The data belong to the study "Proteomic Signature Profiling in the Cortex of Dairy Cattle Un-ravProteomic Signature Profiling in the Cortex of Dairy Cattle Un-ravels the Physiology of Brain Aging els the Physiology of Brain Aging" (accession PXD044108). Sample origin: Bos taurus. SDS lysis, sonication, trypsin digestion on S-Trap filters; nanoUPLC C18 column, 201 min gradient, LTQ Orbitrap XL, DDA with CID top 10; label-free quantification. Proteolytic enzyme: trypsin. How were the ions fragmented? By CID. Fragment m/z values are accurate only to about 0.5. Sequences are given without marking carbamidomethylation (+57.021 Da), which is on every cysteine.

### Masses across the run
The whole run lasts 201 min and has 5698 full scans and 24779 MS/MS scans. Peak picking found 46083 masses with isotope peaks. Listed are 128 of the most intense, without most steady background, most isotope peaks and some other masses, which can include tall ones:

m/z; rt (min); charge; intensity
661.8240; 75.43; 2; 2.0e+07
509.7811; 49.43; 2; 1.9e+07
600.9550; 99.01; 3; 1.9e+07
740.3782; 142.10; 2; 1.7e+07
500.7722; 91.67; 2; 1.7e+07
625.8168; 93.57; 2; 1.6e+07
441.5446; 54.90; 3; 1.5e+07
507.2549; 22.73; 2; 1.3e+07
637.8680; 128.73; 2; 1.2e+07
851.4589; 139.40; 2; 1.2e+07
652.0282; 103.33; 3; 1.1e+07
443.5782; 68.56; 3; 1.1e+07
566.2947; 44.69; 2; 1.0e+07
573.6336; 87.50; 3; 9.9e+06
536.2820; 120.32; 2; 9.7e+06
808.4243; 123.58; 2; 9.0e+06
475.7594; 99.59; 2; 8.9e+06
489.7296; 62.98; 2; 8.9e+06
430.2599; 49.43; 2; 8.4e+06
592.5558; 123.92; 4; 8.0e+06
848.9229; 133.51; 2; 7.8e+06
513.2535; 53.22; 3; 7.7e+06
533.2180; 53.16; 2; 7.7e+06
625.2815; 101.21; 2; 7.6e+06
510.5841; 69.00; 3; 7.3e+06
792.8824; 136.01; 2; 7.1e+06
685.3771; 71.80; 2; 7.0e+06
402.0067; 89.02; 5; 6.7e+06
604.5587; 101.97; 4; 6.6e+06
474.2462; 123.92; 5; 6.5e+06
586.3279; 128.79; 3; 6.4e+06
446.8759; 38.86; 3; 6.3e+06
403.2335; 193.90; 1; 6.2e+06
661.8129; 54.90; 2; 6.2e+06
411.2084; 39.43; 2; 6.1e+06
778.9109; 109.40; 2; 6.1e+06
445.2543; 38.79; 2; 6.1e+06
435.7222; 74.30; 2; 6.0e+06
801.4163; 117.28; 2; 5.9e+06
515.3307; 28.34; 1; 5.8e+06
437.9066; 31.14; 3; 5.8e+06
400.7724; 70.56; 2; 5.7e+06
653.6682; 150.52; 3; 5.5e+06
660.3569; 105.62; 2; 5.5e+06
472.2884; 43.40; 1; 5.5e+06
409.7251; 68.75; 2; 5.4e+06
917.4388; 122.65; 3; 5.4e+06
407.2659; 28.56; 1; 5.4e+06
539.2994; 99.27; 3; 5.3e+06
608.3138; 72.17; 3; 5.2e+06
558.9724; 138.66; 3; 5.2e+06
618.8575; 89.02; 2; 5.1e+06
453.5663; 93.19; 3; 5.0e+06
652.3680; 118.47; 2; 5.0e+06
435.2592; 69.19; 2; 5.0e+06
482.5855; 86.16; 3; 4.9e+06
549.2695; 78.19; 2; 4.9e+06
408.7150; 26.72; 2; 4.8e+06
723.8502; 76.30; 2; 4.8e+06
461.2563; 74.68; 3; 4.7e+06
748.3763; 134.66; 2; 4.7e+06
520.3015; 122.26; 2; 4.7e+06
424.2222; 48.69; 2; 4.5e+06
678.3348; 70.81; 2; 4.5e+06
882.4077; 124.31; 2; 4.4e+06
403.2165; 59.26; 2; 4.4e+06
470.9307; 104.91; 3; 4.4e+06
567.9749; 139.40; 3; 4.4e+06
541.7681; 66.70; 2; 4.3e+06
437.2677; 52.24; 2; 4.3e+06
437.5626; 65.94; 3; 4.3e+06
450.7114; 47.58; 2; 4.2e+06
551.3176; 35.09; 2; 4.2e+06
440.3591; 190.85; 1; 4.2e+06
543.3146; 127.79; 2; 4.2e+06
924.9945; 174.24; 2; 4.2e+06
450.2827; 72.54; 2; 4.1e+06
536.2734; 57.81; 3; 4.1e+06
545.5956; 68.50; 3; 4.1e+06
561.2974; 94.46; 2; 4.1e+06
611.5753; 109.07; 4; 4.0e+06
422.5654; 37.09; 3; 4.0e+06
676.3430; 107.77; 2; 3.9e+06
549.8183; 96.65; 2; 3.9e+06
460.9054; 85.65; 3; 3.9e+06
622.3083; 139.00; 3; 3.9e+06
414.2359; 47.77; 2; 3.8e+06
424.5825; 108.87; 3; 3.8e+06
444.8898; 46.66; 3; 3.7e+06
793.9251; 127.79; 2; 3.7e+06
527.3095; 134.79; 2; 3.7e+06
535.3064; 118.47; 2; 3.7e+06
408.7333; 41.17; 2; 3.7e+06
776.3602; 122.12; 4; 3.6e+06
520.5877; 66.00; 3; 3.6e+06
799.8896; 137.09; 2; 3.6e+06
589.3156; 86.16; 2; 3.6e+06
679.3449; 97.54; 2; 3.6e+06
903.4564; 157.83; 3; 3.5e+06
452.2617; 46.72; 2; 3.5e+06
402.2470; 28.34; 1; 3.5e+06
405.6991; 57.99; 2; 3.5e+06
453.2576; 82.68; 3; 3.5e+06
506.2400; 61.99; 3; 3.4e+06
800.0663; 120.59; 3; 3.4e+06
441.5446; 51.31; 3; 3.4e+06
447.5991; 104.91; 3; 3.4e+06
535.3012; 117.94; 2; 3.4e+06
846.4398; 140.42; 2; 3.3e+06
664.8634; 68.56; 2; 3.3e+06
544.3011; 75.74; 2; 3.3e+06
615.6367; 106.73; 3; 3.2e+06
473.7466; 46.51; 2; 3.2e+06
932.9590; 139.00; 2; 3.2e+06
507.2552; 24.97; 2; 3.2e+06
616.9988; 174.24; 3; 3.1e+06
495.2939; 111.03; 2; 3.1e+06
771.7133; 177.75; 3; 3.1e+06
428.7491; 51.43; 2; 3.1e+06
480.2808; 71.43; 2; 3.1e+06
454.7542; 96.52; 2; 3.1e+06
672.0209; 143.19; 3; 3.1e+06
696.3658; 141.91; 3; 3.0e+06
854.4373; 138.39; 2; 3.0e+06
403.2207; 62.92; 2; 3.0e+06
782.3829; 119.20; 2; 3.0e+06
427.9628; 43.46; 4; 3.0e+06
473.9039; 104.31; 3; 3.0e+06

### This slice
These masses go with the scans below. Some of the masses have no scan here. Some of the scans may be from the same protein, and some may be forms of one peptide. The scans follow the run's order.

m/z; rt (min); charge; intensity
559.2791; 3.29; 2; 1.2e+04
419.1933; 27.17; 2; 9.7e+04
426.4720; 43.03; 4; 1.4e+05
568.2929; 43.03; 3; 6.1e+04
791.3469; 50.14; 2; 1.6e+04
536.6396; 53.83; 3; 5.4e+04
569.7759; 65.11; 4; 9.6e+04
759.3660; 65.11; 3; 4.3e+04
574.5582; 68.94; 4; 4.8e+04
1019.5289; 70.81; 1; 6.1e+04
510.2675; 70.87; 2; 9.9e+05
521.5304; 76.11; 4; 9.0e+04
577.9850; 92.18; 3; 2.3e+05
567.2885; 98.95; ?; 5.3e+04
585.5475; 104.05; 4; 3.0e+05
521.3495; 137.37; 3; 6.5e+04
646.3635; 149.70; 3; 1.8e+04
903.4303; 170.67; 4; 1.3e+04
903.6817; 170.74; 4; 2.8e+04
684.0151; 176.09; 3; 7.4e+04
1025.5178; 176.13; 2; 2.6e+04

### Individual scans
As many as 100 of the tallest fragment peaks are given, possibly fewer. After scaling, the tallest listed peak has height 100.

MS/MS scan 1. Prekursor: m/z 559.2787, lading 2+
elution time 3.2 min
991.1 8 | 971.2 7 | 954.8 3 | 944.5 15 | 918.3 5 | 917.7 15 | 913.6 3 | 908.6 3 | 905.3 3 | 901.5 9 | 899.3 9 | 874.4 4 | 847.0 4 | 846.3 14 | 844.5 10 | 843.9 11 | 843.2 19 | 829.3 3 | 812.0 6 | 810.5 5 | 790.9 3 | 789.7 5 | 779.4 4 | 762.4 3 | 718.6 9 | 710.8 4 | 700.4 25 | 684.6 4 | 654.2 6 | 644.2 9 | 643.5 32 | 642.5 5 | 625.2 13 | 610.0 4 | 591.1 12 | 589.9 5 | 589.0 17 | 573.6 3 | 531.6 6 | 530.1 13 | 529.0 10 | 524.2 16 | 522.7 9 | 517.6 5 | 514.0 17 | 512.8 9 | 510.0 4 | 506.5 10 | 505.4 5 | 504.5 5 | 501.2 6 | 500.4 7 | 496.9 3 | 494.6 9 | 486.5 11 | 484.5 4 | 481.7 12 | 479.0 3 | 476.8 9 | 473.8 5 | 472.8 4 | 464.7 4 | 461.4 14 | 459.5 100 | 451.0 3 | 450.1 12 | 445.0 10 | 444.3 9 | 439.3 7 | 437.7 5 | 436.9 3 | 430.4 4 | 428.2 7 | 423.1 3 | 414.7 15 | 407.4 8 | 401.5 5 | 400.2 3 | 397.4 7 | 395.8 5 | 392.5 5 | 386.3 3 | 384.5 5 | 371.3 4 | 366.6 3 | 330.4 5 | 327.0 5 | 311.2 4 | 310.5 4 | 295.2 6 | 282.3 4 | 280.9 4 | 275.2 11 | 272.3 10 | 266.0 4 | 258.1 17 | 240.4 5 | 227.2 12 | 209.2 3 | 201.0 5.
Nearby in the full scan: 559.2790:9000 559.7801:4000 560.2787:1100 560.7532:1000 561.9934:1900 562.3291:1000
Explained peaks:
ion	m/z
b2	201.0
y2-NH3	258.1
b3	272.3
y2	275.2
b4-H2O	311.2
b5	400.2
y4-NH3	444.3
y9^2+	459.5
y4	461.4
b6	529.0
y6	718.6
y8-NH3	829.3
b9	843.2
y8	846.3
y9-H2O	899.3
y9	917.7
Suggested sequence: AEAGAEKGEQK
Probability correct: 99%
Next best: none

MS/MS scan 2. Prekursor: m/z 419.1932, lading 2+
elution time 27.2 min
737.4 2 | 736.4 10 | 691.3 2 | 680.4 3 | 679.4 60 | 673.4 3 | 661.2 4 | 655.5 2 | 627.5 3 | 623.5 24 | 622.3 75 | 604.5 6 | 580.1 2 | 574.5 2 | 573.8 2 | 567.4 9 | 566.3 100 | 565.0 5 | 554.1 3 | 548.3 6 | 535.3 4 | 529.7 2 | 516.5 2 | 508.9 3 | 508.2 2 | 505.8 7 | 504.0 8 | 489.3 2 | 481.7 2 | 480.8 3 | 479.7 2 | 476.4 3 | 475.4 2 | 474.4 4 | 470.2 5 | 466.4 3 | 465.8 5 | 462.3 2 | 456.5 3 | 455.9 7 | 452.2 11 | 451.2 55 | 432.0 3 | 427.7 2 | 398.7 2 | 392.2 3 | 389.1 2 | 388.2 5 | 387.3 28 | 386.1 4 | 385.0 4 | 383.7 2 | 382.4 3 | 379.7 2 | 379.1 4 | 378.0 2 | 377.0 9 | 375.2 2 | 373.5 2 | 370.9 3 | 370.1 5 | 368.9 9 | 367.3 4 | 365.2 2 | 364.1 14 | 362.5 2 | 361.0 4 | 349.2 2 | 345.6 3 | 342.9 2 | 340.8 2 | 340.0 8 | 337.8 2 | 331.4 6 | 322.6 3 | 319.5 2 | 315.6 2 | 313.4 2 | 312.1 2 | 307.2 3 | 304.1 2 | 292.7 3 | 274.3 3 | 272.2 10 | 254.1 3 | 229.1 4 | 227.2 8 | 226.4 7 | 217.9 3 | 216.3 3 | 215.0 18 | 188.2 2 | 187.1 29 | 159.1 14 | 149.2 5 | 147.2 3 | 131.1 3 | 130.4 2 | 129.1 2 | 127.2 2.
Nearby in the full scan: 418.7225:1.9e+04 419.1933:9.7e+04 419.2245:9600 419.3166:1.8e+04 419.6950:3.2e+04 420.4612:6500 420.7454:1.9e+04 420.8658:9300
Explained peaks:
ion	m/z
a2	131.1
y1	147.2
b2	159.1
b3	272.2
y2	307.2
y3	364.1
y3 isotope	365.2
y7^2+	368.9
b4	387.3
b4 isotope	388.2
y4	451.2
y4 isotope	452.2
y5-H2O	548.3
y5	566.3
y5 isotope	567.4
b7-H2O	673.4
y6	679.4
y6 isotope	680.4
b7	691.3
y7	736.4
y7 isotope	737.4
Suggested sequence: TGLN[+0.9840]SGCK
Probability correct: 99%
Next best: none

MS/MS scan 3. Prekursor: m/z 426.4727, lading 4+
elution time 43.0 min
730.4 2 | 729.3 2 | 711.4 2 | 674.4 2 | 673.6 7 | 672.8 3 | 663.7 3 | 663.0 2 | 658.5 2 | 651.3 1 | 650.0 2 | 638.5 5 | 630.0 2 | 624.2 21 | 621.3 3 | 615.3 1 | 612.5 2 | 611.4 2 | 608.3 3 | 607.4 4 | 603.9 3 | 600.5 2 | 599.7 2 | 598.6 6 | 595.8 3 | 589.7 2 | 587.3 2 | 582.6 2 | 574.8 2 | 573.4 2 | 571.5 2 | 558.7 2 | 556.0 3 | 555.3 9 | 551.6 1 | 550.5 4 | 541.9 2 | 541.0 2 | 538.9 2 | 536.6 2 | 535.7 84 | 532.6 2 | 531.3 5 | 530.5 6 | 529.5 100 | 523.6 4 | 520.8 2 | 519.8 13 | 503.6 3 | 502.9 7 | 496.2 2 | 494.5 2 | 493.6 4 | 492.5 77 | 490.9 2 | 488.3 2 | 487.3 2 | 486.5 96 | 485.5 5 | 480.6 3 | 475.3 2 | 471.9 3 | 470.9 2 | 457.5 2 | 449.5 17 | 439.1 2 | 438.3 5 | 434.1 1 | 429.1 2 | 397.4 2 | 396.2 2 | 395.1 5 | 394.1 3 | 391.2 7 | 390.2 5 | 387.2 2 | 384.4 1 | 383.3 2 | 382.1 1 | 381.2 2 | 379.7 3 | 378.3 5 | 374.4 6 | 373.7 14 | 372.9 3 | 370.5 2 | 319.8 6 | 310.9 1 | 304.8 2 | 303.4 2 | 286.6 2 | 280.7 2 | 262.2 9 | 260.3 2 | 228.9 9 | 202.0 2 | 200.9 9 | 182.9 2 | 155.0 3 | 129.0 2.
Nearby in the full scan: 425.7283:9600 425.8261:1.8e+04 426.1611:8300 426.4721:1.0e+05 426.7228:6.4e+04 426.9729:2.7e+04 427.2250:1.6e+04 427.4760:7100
Explained peaks:
ion	m/z
y2	262.2
y7^2+	373.7
y3	391.2
y13^3+	449.5
y14^3+	492.5
y15-H2O^3+	529.5
y15^3+	535.7
y12^2+	624.2
Suggested sequence: VEEVGGKEEGGLKESR
Probability correct: 99%
Next best: none

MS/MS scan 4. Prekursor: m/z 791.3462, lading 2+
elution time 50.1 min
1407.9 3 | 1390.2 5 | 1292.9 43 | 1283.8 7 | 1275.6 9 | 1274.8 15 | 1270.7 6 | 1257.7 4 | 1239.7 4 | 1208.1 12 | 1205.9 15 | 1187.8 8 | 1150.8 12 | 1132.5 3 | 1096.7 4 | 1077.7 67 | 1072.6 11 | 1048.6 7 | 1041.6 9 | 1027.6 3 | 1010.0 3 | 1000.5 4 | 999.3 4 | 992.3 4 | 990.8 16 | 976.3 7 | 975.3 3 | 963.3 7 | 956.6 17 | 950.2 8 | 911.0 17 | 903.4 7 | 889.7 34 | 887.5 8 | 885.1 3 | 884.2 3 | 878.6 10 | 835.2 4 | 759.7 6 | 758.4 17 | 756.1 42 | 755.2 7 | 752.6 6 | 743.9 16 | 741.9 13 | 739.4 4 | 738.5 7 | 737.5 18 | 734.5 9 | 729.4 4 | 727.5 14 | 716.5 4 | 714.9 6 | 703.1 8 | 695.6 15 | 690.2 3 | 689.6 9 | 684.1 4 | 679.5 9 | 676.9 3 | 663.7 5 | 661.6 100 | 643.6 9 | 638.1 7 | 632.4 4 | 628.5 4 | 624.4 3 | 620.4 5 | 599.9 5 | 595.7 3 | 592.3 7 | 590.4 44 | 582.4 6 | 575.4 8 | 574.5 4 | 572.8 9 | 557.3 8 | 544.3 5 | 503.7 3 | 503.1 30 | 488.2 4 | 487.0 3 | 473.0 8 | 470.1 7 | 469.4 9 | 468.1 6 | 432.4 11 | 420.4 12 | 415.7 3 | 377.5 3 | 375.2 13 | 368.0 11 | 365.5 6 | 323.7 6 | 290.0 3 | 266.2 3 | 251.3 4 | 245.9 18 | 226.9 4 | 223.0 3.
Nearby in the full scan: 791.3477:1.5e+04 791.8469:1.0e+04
Explained peaks:
ion	m/z
y3	375.2
b3	377.5
y4	432.4
b5-H2O	574.5
b5-NH3	575.4
y6	590.4
y7-H2O	643.6
y7	661.6
y9	889.7
y10	990.8
y11	1077.7
b11	1150.8
y12-H2O	1187.8
y12	1205.9
y13-H2O	1274.8
y13-H2O isotope	1275.6
y13	1292.9
b14	1407.9
Suggested sequence: CESQSTLDASAGEAR
Probability correct: 99%
Next best: none

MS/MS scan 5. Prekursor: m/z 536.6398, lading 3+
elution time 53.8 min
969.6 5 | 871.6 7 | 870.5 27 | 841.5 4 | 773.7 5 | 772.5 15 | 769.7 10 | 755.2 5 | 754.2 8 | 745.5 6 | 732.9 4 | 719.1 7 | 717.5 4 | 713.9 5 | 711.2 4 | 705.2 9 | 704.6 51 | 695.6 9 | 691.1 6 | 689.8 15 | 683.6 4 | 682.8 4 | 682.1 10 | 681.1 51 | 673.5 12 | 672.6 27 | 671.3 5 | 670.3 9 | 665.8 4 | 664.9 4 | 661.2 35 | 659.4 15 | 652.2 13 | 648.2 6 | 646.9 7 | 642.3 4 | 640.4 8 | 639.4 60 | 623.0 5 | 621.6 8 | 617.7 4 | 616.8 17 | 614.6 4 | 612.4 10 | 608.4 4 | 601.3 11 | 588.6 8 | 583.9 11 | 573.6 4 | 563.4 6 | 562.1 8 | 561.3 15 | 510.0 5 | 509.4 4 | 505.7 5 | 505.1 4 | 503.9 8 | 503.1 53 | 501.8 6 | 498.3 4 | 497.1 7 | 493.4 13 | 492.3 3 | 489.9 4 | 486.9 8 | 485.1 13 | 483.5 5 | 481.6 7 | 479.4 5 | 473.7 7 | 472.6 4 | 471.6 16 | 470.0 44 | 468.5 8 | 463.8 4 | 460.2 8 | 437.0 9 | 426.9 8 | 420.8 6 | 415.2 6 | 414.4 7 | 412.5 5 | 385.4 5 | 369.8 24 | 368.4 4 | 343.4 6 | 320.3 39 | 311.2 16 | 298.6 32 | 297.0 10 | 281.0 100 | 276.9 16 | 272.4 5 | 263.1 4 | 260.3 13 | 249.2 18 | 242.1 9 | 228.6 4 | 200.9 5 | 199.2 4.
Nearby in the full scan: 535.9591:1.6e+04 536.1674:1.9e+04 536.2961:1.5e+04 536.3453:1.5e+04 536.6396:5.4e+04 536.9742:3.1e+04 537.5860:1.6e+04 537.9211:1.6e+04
Explained peaks:
ion	m/z
a3	260.3
y6^2+	320.3
y7^2+	369.8
y13^3+	470.0
y4	471.6
y4 isotope	472.6
b6 or y11^2+	612.4
y6	639.4
y6 isotope	640.4
y12^2+	661.2
y13^2+	704.6
b8	870.5
b8 isotope	871.6
b9	969.6
Suggested sequence: AESPVKEEVPAKPVK
Probability correct: 99%
Next best: none

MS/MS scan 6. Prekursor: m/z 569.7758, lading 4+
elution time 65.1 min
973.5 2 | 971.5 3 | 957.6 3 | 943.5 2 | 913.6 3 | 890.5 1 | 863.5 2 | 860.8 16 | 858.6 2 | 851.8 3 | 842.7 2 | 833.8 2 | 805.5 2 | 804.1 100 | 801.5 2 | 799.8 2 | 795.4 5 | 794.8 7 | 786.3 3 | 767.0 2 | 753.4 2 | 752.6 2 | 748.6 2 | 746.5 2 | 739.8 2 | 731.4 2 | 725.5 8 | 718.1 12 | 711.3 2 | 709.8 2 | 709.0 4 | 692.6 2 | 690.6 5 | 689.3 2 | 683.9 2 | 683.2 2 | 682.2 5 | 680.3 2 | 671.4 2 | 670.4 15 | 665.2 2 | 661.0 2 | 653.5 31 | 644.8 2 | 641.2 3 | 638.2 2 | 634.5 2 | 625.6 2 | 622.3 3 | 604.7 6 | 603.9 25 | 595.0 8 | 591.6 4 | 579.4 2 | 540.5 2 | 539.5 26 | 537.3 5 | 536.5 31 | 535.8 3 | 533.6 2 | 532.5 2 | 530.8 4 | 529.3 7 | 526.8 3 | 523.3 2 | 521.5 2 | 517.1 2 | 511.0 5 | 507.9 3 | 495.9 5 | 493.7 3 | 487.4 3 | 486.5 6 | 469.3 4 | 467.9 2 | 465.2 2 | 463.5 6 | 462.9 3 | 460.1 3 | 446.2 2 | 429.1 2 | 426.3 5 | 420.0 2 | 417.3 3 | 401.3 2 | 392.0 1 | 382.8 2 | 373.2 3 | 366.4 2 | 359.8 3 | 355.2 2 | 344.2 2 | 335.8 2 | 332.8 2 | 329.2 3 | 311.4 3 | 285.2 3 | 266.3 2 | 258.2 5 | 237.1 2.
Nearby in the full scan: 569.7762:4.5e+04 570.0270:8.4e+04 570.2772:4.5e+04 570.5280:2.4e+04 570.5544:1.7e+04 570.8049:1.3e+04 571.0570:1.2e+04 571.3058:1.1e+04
Explained peaks:
ion	m/z
b2	258.2
b3	373.2
y9^2+	539.5
y10-H2O^2+	595.0
y10^2+	603.9
y5	634.5
y11^2+	653.5
b6	670.4
b6 isotope	671.4
y12^2+	718.1
y14^2+	804.1
y15^2+	860.8
b9	971.5
Suggested sequence: KEDIAIN[+0.9840]GEVEGKEEEQETK
Probability correct: 95%
Next best: none

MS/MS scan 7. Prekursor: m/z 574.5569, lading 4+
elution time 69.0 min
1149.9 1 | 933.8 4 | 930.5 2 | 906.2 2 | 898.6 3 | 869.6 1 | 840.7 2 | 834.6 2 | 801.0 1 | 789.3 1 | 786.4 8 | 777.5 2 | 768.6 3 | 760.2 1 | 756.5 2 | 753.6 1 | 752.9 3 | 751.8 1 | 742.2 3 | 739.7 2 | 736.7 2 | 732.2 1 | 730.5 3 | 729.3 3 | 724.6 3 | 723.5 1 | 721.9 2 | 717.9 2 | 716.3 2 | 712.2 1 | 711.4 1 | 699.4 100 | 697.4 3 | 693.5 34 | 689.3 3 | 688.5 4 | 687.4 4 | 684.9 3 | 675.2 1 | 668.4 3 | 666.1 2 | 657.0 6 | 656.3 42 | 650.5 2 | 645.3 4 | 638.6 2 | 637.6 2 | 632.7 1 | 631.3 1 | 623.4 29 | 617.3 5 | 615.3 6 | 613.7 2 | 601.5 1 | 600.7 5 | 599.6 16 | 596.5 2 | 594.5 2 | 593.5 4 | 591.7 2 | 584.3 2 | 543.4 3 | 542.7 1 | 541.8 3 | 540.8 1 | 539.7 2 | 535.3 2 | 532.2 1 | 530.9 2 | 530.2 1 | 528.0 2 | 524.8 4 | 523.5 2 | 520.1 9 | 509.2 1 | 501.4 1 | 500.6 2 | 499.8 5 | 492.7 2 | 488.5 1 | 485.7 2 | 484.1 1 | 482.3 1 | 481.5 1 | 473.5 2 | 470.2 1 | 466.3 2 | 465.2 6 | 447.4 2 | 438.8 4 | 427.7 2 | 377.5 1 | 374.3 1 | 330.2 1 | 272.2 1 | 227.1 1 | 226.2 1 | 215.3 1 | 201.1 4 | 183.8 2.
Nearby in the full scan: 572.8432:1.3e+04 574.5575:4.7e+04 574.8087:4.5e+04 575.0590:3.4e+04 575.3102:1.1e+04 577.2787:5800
Explained peaks:
ion	m/z
b2	201.1
b11^2+	584.3
y16^3+	599.6
y17^3+	623.4
y18^3+	656.3
y19-H2O^3+ or y19-NH3^3+	693.5
y19^3+	699.4
y6	729.3
y14^2+	786.4
Suggested sequence: AEEVAPKEELAAEAKVEKPEK
Probability correct: 98%
Next best: none

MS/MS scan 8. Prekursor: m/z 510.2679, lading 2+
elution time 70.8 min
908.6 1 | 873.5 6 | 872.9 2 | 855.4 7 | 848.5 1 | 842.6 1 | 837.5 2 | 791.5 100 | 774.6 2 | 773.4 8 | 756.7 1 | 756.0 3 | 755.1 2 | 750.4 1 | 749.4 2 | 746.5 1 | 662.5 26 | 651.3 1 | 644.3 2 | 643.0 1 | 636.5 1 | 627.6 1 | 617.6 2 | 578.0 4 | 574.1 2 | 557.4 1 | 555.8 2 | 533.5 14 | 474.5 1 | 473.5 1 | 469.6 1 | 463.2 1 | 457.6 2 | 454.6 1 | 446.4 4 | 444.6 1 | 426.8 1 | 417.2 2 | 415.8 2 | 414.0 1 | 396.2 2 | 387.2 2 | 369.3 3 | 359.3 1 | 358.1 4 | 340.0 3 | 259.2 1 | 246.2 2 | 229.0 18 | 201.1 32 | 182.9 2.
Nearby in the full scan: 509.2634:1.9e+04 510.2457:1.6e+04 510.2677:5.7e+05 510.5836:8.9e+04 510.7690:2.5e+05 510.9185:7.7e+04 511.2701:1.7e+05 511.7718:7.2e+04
Explained peaks:
ion	m/z
a2	201.1
b2	229.0
y2	246.2
b3-H2O	340.0
b3	358.1
y4	446.4
y5	533.5
y6	662.5
y7-H2O	773.4
y7	791.5
b8-H2O	855.4
b8	873.5
Suggested sequence: DIEESSLVK
Probability correct: 99%
Next best: none

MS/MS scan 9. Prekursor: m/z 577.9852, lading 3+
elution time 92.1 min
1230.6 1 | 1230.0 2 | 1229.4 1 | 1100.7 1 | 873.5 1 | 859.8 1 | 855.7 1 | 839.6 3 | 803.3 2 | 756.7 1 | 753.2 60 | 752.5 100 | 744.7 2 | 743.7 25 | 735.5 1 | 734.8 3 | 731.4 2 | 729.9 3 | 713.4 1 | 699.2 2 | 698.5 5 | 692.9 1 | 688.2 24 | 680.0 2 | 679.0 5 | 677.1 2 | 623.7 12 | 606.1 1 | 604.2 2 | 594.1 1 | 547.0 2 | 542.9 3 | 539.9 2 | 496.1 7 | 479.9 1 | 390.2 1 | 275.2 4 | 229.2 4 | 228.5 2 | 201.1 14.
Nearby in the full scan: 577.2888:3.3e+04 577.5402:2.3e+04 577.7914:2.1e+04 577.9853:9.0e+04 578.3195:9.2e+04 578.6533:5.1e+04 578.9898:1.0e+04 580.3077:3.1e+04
Explained peaks:
ion	m/z
a2	201.1
b2	229.2
y2	275.2
y14^3+	539.9
y11^2+	623.7
y12-H2O^2+	679.0
y12^2+	688.2
y13-H2O^2+	743.7
y13^2+	752.5
b8	873.5
Suggested sequence: DIEESSLVKVELDKK
Probability correct: 99%
Next best: none

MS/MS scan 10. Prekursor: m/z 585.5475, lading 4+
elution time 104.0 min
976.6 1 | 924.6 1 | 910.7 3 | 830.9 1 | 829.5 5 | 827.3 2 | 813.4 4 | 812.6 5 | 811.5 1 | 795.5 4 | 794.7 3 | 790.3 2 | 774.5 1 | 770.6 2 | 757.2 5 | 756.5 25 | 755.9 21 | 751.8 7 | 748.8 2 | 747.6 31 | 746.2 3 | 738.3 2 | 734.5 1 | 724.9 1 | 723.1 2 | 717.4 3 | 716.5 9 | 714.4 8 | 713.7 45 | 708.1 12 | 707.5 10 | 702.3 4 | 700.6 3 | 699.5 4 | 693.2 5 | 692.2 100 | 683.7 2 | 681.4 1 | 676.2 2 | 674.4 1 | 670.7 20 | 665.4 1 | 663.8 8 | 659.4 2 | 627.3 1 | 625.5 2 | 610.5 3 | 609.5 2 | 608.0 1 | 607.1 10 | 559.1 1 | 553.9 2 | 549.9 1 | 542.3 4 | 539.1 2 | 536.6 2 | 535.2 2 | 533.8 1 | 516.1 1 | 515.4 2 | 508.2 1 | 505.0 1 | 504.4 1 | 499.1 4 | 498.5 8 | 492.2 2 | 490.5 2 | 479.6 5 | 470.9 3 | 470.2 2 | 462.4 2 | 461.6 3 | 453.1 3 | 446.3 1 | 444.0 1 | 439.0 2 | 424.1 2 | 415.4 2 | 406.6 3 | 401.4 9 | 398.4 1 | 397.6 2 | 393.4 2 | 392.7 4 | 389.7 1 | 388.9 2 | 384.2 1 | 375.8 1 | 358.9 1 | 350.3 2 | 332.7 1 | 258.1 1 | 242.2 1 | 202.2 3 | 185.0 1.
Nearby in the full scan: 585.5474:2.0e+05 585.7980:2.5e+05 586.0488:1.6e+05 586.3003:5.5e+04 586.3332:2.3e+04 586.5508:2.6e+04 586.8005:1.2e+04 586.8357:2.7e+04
Explained peaks:
ion	m/z
b2	202.2
y10^2+	607.1
y5	609.5
y17^3+	670.7
y12^2+	692.2
y18-H2O^3+	707.5
y18^3+	713.7
b6	716.5
b6 isotope	717.4
y13^2+	755.9
y7	827.3
b7	829.5
Suggested sequence: SNEKEQIQGLNDRFAGYIEK
Probability correct: 50%
Next best: SNEKEQLQGLNDRFAGYIEK (50%)
Mass alone cannot separate the I and L versions.

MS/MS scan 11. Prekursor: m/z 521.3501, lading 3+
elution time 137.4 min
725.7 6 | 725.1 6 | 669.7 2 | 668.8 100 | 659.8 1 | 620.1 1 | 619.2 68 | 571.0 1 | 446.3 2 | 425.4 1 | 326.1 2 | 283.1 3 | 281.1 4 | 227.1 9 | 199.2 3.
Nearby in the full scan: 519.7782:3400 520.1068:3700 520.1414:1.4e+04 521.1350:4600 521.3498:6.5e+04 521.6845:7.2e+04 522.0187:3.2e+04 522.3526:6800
Explained peaks:
ion	m/z
a2	199.2
b2	227.1
b3	326.1
y11^2+	619.2
y12^2+	668.8
y13^2+	725.1
Suggested sequence: ILVPVEVIKPITLK
Probability correct: 90%
Next best: none

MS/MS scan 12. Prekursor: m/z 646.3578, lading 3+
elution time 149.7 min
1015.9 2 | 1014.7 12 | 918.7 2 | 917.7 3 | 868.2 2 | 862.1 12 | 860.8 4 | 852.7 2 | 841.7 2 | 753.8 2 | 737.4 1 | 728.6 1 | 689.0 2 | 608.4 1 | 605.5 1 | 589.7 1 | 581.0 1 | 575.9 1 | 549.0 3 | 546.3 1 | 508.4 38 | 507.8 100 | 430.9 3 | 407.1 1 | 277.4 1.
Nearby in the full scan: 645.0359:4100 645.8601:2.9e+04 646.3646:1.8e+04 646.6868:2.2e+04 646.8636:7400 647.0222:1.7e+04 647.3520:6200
Explained peaks:
ion	m/z
b10^2+	549.0
y7	841.7
y15^2+	862.1
Suggested sequence: TLGVRPEDDLLFTVFSK
Probability correct: 90%
Next best: none

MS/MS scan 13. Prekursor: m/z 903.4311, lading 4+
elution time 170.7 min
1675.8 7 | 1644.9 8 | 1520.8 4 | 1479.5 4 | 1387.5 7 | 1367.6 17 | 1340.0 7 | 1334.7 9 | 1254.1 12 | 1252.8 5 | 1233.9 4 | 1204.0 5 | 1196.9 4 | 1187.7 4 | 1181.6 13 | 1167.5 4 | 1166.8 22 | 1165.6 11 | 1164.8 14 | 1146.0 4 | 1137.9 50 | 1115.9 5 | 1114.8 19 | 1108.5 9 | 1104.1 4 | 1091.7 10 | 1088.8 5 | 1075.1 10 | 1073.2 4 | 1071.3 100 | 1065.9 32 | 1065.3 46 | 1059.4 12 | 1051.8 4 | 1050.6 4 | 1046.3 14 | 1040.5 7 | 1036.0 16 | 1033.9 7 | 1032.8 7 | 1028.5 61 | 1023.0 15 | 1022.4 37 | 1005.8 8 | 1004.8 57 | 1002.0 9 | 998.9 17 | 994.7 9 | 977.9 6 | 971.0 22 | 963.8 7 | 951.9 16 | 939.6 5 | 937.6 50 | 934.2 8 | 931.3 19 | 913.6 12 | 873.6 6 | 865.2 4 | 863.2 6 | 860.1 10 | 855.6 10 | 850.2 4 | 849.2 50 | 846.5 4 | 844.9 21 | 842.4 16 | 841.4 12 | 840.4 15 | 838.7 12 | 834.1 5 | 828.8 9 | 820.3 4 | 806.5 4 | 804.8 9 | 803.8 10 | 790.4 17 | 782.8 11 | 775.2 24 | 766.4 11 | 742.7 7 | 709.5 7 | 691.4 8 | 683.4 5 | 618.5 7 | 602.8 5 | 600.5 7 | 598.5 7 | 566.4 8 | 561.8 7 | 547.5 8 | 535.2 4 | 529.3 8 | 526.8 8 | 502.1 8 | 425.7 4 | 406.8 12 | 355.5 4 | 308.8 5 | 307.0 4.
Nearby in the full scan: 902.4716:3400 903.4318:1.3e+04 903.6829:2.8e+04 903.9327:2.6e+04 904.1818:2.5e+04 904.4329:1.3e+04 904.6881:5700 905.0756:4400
Explained peaks:
ion	m/z
b5	529.3
b6	600.5
y5	691.4
y6-H2O	820.3
b18-H2O^2+ or b9-H2O	855.6
b9	873.6
y25^3+	913.6
y27^3+	971.0
y28^3+	1004.8
y17^2+	1022.4
y29^3+	1028.5
y8	1050.6
b22^2+	1059.4
y18^2+	1065.9
y30^3+	1071.3
b12	1088.8
y32^3+	1137.9
y20^2+	1164.8
y33^3+	1166.8
Suggested sequence: ISSIQATTAAGSGHPTSCCSAAEIMAVLFFHTMR
Probability correct: 99%
Next best: none

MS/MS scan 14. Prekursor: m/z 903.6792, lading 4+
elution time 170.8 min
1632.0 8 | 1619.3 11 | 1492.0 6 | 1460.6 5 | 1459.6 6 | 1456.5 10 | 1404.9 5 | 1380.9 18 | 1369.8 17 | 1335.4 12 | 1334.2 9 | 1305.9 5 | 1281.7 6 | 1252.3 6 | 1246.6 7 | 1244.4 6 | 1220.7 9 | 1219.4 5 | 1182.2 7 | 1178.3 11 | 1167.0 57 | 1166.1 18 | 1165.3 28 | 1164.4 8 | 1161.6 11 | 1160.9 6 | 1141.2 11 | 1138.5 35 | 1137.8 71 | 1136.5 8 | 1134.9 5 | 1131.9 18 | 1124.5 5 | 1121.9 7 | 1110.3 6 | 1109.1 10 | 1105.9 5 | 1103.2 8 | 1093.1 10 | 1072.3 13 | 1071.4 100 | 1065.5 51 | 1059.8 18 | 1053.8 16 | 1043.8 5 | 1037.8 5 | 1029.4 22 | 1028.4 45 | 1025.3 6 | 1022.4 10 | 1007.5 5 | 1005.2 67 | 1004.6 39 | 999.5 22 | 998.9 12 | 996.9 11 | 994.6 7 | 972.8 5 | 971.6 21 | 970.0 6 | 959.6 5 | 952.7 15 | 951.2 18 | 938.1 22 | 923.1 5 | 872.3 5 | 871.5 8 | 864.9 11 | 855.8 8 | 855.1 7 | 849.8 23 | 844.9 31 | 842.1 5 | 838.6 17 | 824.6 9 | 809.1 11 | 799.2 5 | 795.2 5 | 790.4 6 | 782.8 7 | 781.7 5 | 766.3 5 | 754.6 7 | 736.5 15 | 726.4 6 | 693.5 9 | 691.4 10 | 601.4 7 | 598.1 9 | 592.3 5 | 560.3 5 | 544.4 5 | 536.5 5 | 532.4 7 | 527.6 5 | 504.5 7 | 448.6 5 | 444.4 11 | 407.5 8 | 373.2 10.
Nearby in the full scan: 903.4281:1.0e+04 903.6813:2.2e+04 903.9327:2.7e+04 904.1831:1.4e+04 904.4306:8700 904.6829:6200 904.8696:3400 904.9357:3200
Against scan 13, the neutral mass is about 0.99 Da heavier. Shared peaks include scan 13's b22^2+, y5, y20^2+, y28^3+, y29^3+, y30^3+ and y33^3+.
Explained peaks:
ion	m/z
y3	407.5
y4	544.4
b6	601.4
y5	691.4
y6	838.6
b18^2+ or y23-H2O^3+	864.9
y28^3+	1004.6
y17^2+ or y29-H2O^3+	1022.4
y29^3+	1028.4
b22^2+	1059.8
y30-H2O^3+ or y18^2+	1065.5
y30^3+	1071.4
b32^3+ or y31-H2O^3+	1103.2
y31^3+	1109.1
y9	1121.9
y20^2+	1165.3
y33^3+	1167.0
b26^2+	1281.7
y23^2+	1305.9
y24^2+	1334.2
y25^2+	1369.8
b15	1380.9
Suggested sequence: ISSIQ[+0.9840]ATTAAGSGHPTSCCSAAEIMAVLFFHTMR
Probability correct: 65%
Next best: ISSIQATTAAGSGHPTSCCSAAEIMAVLFFHTMR selected as M+1 (25%)
The 1 Da shift has two readings: isotope or deamidation.

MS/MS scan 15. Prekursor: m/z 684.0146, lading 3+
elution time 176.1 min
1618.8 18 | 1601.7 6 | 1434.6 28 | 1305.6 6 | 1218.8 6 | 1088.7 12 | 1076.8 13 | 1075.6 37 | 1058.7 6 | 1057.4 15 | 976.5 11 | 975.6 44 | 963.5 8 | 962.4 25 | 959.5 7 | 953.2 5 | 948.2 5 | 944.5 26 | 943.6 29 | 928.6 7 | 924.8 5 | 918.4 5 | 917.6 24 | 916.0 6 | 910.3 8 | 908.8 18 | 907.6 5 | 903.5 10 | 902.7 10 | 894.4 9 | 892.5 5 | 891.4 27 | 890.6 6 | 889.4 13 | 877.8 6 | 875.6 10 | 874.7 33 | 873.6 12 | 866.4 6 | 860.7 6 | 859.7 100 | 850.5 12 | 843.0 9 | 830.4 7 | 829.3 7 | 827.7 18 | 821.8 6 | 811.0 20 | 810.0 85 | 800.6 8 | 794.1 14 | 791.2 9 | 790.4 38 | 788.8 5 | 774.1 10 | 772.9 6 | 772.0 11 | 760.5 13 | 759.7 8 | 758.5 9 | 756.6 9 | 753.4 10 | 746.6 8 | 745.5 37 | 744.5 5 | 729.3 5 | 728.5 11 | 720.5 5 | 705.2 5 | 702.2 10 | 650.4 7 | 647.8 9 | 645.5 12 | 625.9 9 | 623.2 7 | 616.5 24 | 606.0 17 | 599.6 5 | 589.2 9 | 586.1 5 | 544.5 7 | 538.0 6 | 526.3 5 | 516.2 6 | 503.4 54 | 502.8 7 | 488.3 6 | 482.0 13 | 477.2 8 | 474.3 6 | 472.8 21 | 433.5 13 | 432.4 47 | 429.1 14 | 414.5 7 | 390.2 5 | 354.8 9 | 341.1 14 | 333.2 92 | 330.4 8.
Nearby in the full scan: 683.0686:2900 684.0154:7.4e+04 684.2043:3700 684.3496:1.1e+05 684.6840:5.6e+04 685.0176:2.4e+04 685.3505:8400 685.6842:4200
Explained peaks:
ion	m/z
y3	333.2
y4	432.4
y4 isotope	433.5
b9-H2O^2+	472.8
b4	477.2
b9^2+	482.0
y9^2+	488.3
y5	503.4
y6	616.5
y7-NH3	728.5
y7	745.5
y7 isotope	746.6
b7	790.4
b7 isotope	791.2
b15^2+	810.0
y16-H2O^2+	843.0
b16-H2O^2+	850.5
b16^2+	859.7
y8	874.7
y8 isotope	875.6
b8	891.4
b8 isotope	892.5
y17^2+	917.6
b18-H2O^2+	943.6
b9	962.4
b9 isotope	963.5
y9	975.6
y9 isotope	976.5
b10	1075.6
b10 isotope	1076.8
y10	1088.7
b12	1305.6
b13	1434.6
b15	1618.8
Suggested sequence: SEMEEALTAITEELAVSVK
Probability correct: 99%
Next best: none

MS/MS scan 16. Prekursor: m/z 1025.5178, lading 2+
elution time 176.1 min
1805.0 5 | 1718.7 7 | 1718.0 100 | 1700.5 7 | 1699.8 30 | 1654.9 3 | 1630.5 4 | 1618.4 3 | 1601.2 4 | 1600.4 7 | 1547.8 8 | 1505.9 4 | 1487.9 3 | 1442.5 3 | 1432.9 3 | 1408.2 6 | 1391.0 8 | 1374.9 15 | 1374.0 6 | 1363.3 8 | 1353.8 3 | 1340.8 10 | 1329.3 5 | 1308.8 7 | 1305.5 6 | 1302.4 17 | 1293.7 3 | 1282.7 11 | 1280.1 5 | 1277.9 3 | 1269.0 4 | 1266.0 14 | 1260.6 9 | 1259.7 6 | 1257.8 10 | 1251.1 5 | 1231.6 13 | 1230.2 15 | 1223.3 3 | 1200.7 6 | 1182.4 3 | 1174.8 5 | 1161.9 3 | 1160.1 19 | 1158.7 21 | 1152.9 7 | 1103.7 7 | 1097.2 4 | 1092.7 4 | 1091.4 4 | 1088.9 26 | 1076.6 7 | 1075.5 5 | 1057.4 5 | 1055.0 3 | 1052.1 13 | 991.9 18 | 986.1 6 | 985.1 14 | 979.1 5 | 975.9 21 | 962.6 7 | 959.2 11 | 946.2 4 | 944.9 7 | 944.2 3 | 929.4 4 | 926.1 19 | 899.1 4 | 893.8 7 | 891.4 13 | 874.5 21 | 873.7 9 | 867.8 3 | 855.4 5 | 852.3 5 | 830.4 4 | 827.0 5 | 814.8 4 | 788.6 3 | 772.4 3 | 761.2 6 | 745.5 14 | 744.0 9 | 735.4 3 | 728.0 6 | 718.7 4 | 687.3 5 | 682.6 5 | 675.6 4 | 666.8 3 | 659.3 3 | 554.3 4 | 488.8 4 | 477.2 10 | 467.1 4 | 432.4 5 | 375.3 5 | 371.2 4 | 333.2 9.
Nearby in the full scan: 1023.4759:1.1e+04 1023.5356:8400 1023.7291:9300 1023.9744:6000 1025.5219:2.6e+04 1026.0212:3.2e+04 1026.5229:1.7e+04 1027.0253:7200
Same neutral mass as scan 15, in a different charge state and at about the same time. Shared peaks include scan 15's b9, b10, y3, y4, y7, y8, y9 and y10.
Explained peaks:
ion	m/z
y3	333.2
y4	432.4
b4	477.2
b6-H2O	659.3
y7	745.5
b7-H2O	772.4
y8	874.5
b8	891.4
b9	962.6
y9	975.9
b10-H2O	1057.4
b10	1075.5
y10	1088.9
b11-H2O	1158.7
y12	1260.6
y13	1374.0
b14	1547.8
b16-H2O	1699.8
b16	1718.0
b17	1805.0
Suggested sequence: SEMEEALTAITEELAVSVK
Probability correct: 99%
Next best: none

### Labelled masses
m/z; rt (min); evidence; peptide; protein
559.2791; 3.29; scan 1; AEAGAEKGEQK; NEFM
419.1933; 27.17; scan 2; TGLN[+0.9840]SGCK; MGST3
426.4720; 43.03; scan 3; VEEVGGKEEGGLKESR; NEFM
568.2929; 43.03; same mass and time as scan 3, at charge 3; VEEVGGKEEGGLKESR; NEFM
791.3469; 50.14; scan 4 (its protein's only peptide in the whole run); CESQSTLDASAGEAR; NPTX1 (rests on one peptide)
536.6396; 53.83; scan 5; AESPVKEEVPAKPVK; NEFM
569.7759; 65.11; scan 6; KEDIAIN[+0.9840]GEVEGKEEEQETK; NEFM
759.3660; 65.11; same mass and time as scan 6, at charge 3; KEDIAIN[+0.9840]GEVEGKEEEQETK; NEFM
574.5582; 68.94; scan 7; AEEVAPKEELAAEAKVEKPEK; NEFM
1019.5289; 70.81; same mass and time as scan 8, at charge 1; DIEESSLVK; NEFM
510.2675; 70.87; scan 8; DIEESSLVK; NEFM
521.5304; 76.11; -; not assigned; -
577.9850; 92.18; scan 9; DIEESSLVKVELDKK; NEFM
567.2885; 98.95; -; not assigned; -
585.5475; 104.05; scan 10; SNEKEQIQGLNDRFAGYIEK (I or L uncertain); NEFM
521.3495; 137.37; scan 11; ILVPVEVIKPITLK; PLXNA4
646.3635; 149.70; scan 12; TLGVRPEDDLLFTVFSK; PLXNA4
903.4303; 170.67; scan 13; ISSIQATTAAGSGHPTSCCSAAEIMAVLFFHTMR; TKT
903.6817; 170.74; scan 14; ISSIQ[+0.9840]ATTAAGSGHPTSCCSAAEIMAVLFFHTMR (uncertain); TKT
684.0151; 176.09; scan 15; SEMEEALTAITEELAVSVK; NEFM
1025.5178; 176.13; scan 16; SEMEEALTAITEELAVSVK; NEFM

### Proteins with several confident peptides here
- Scans 1, 3, 5, 6, 7, 8, 9, 10, 15 and 16: 9 peptides of Neurofilament medium polypeptide (NEFM, O77788). These scans cover residues 99-118, 209-223, 468-486, 597-617, 704-714, 755-769 and 792-827 of its 926 residues.
- Scans 11 and 12: 2 peptides of Plexin-A4 (PLXNA4, A0AAA9T2L8). These scans cover residues 324-340 and 709-722 of its 1893 residues.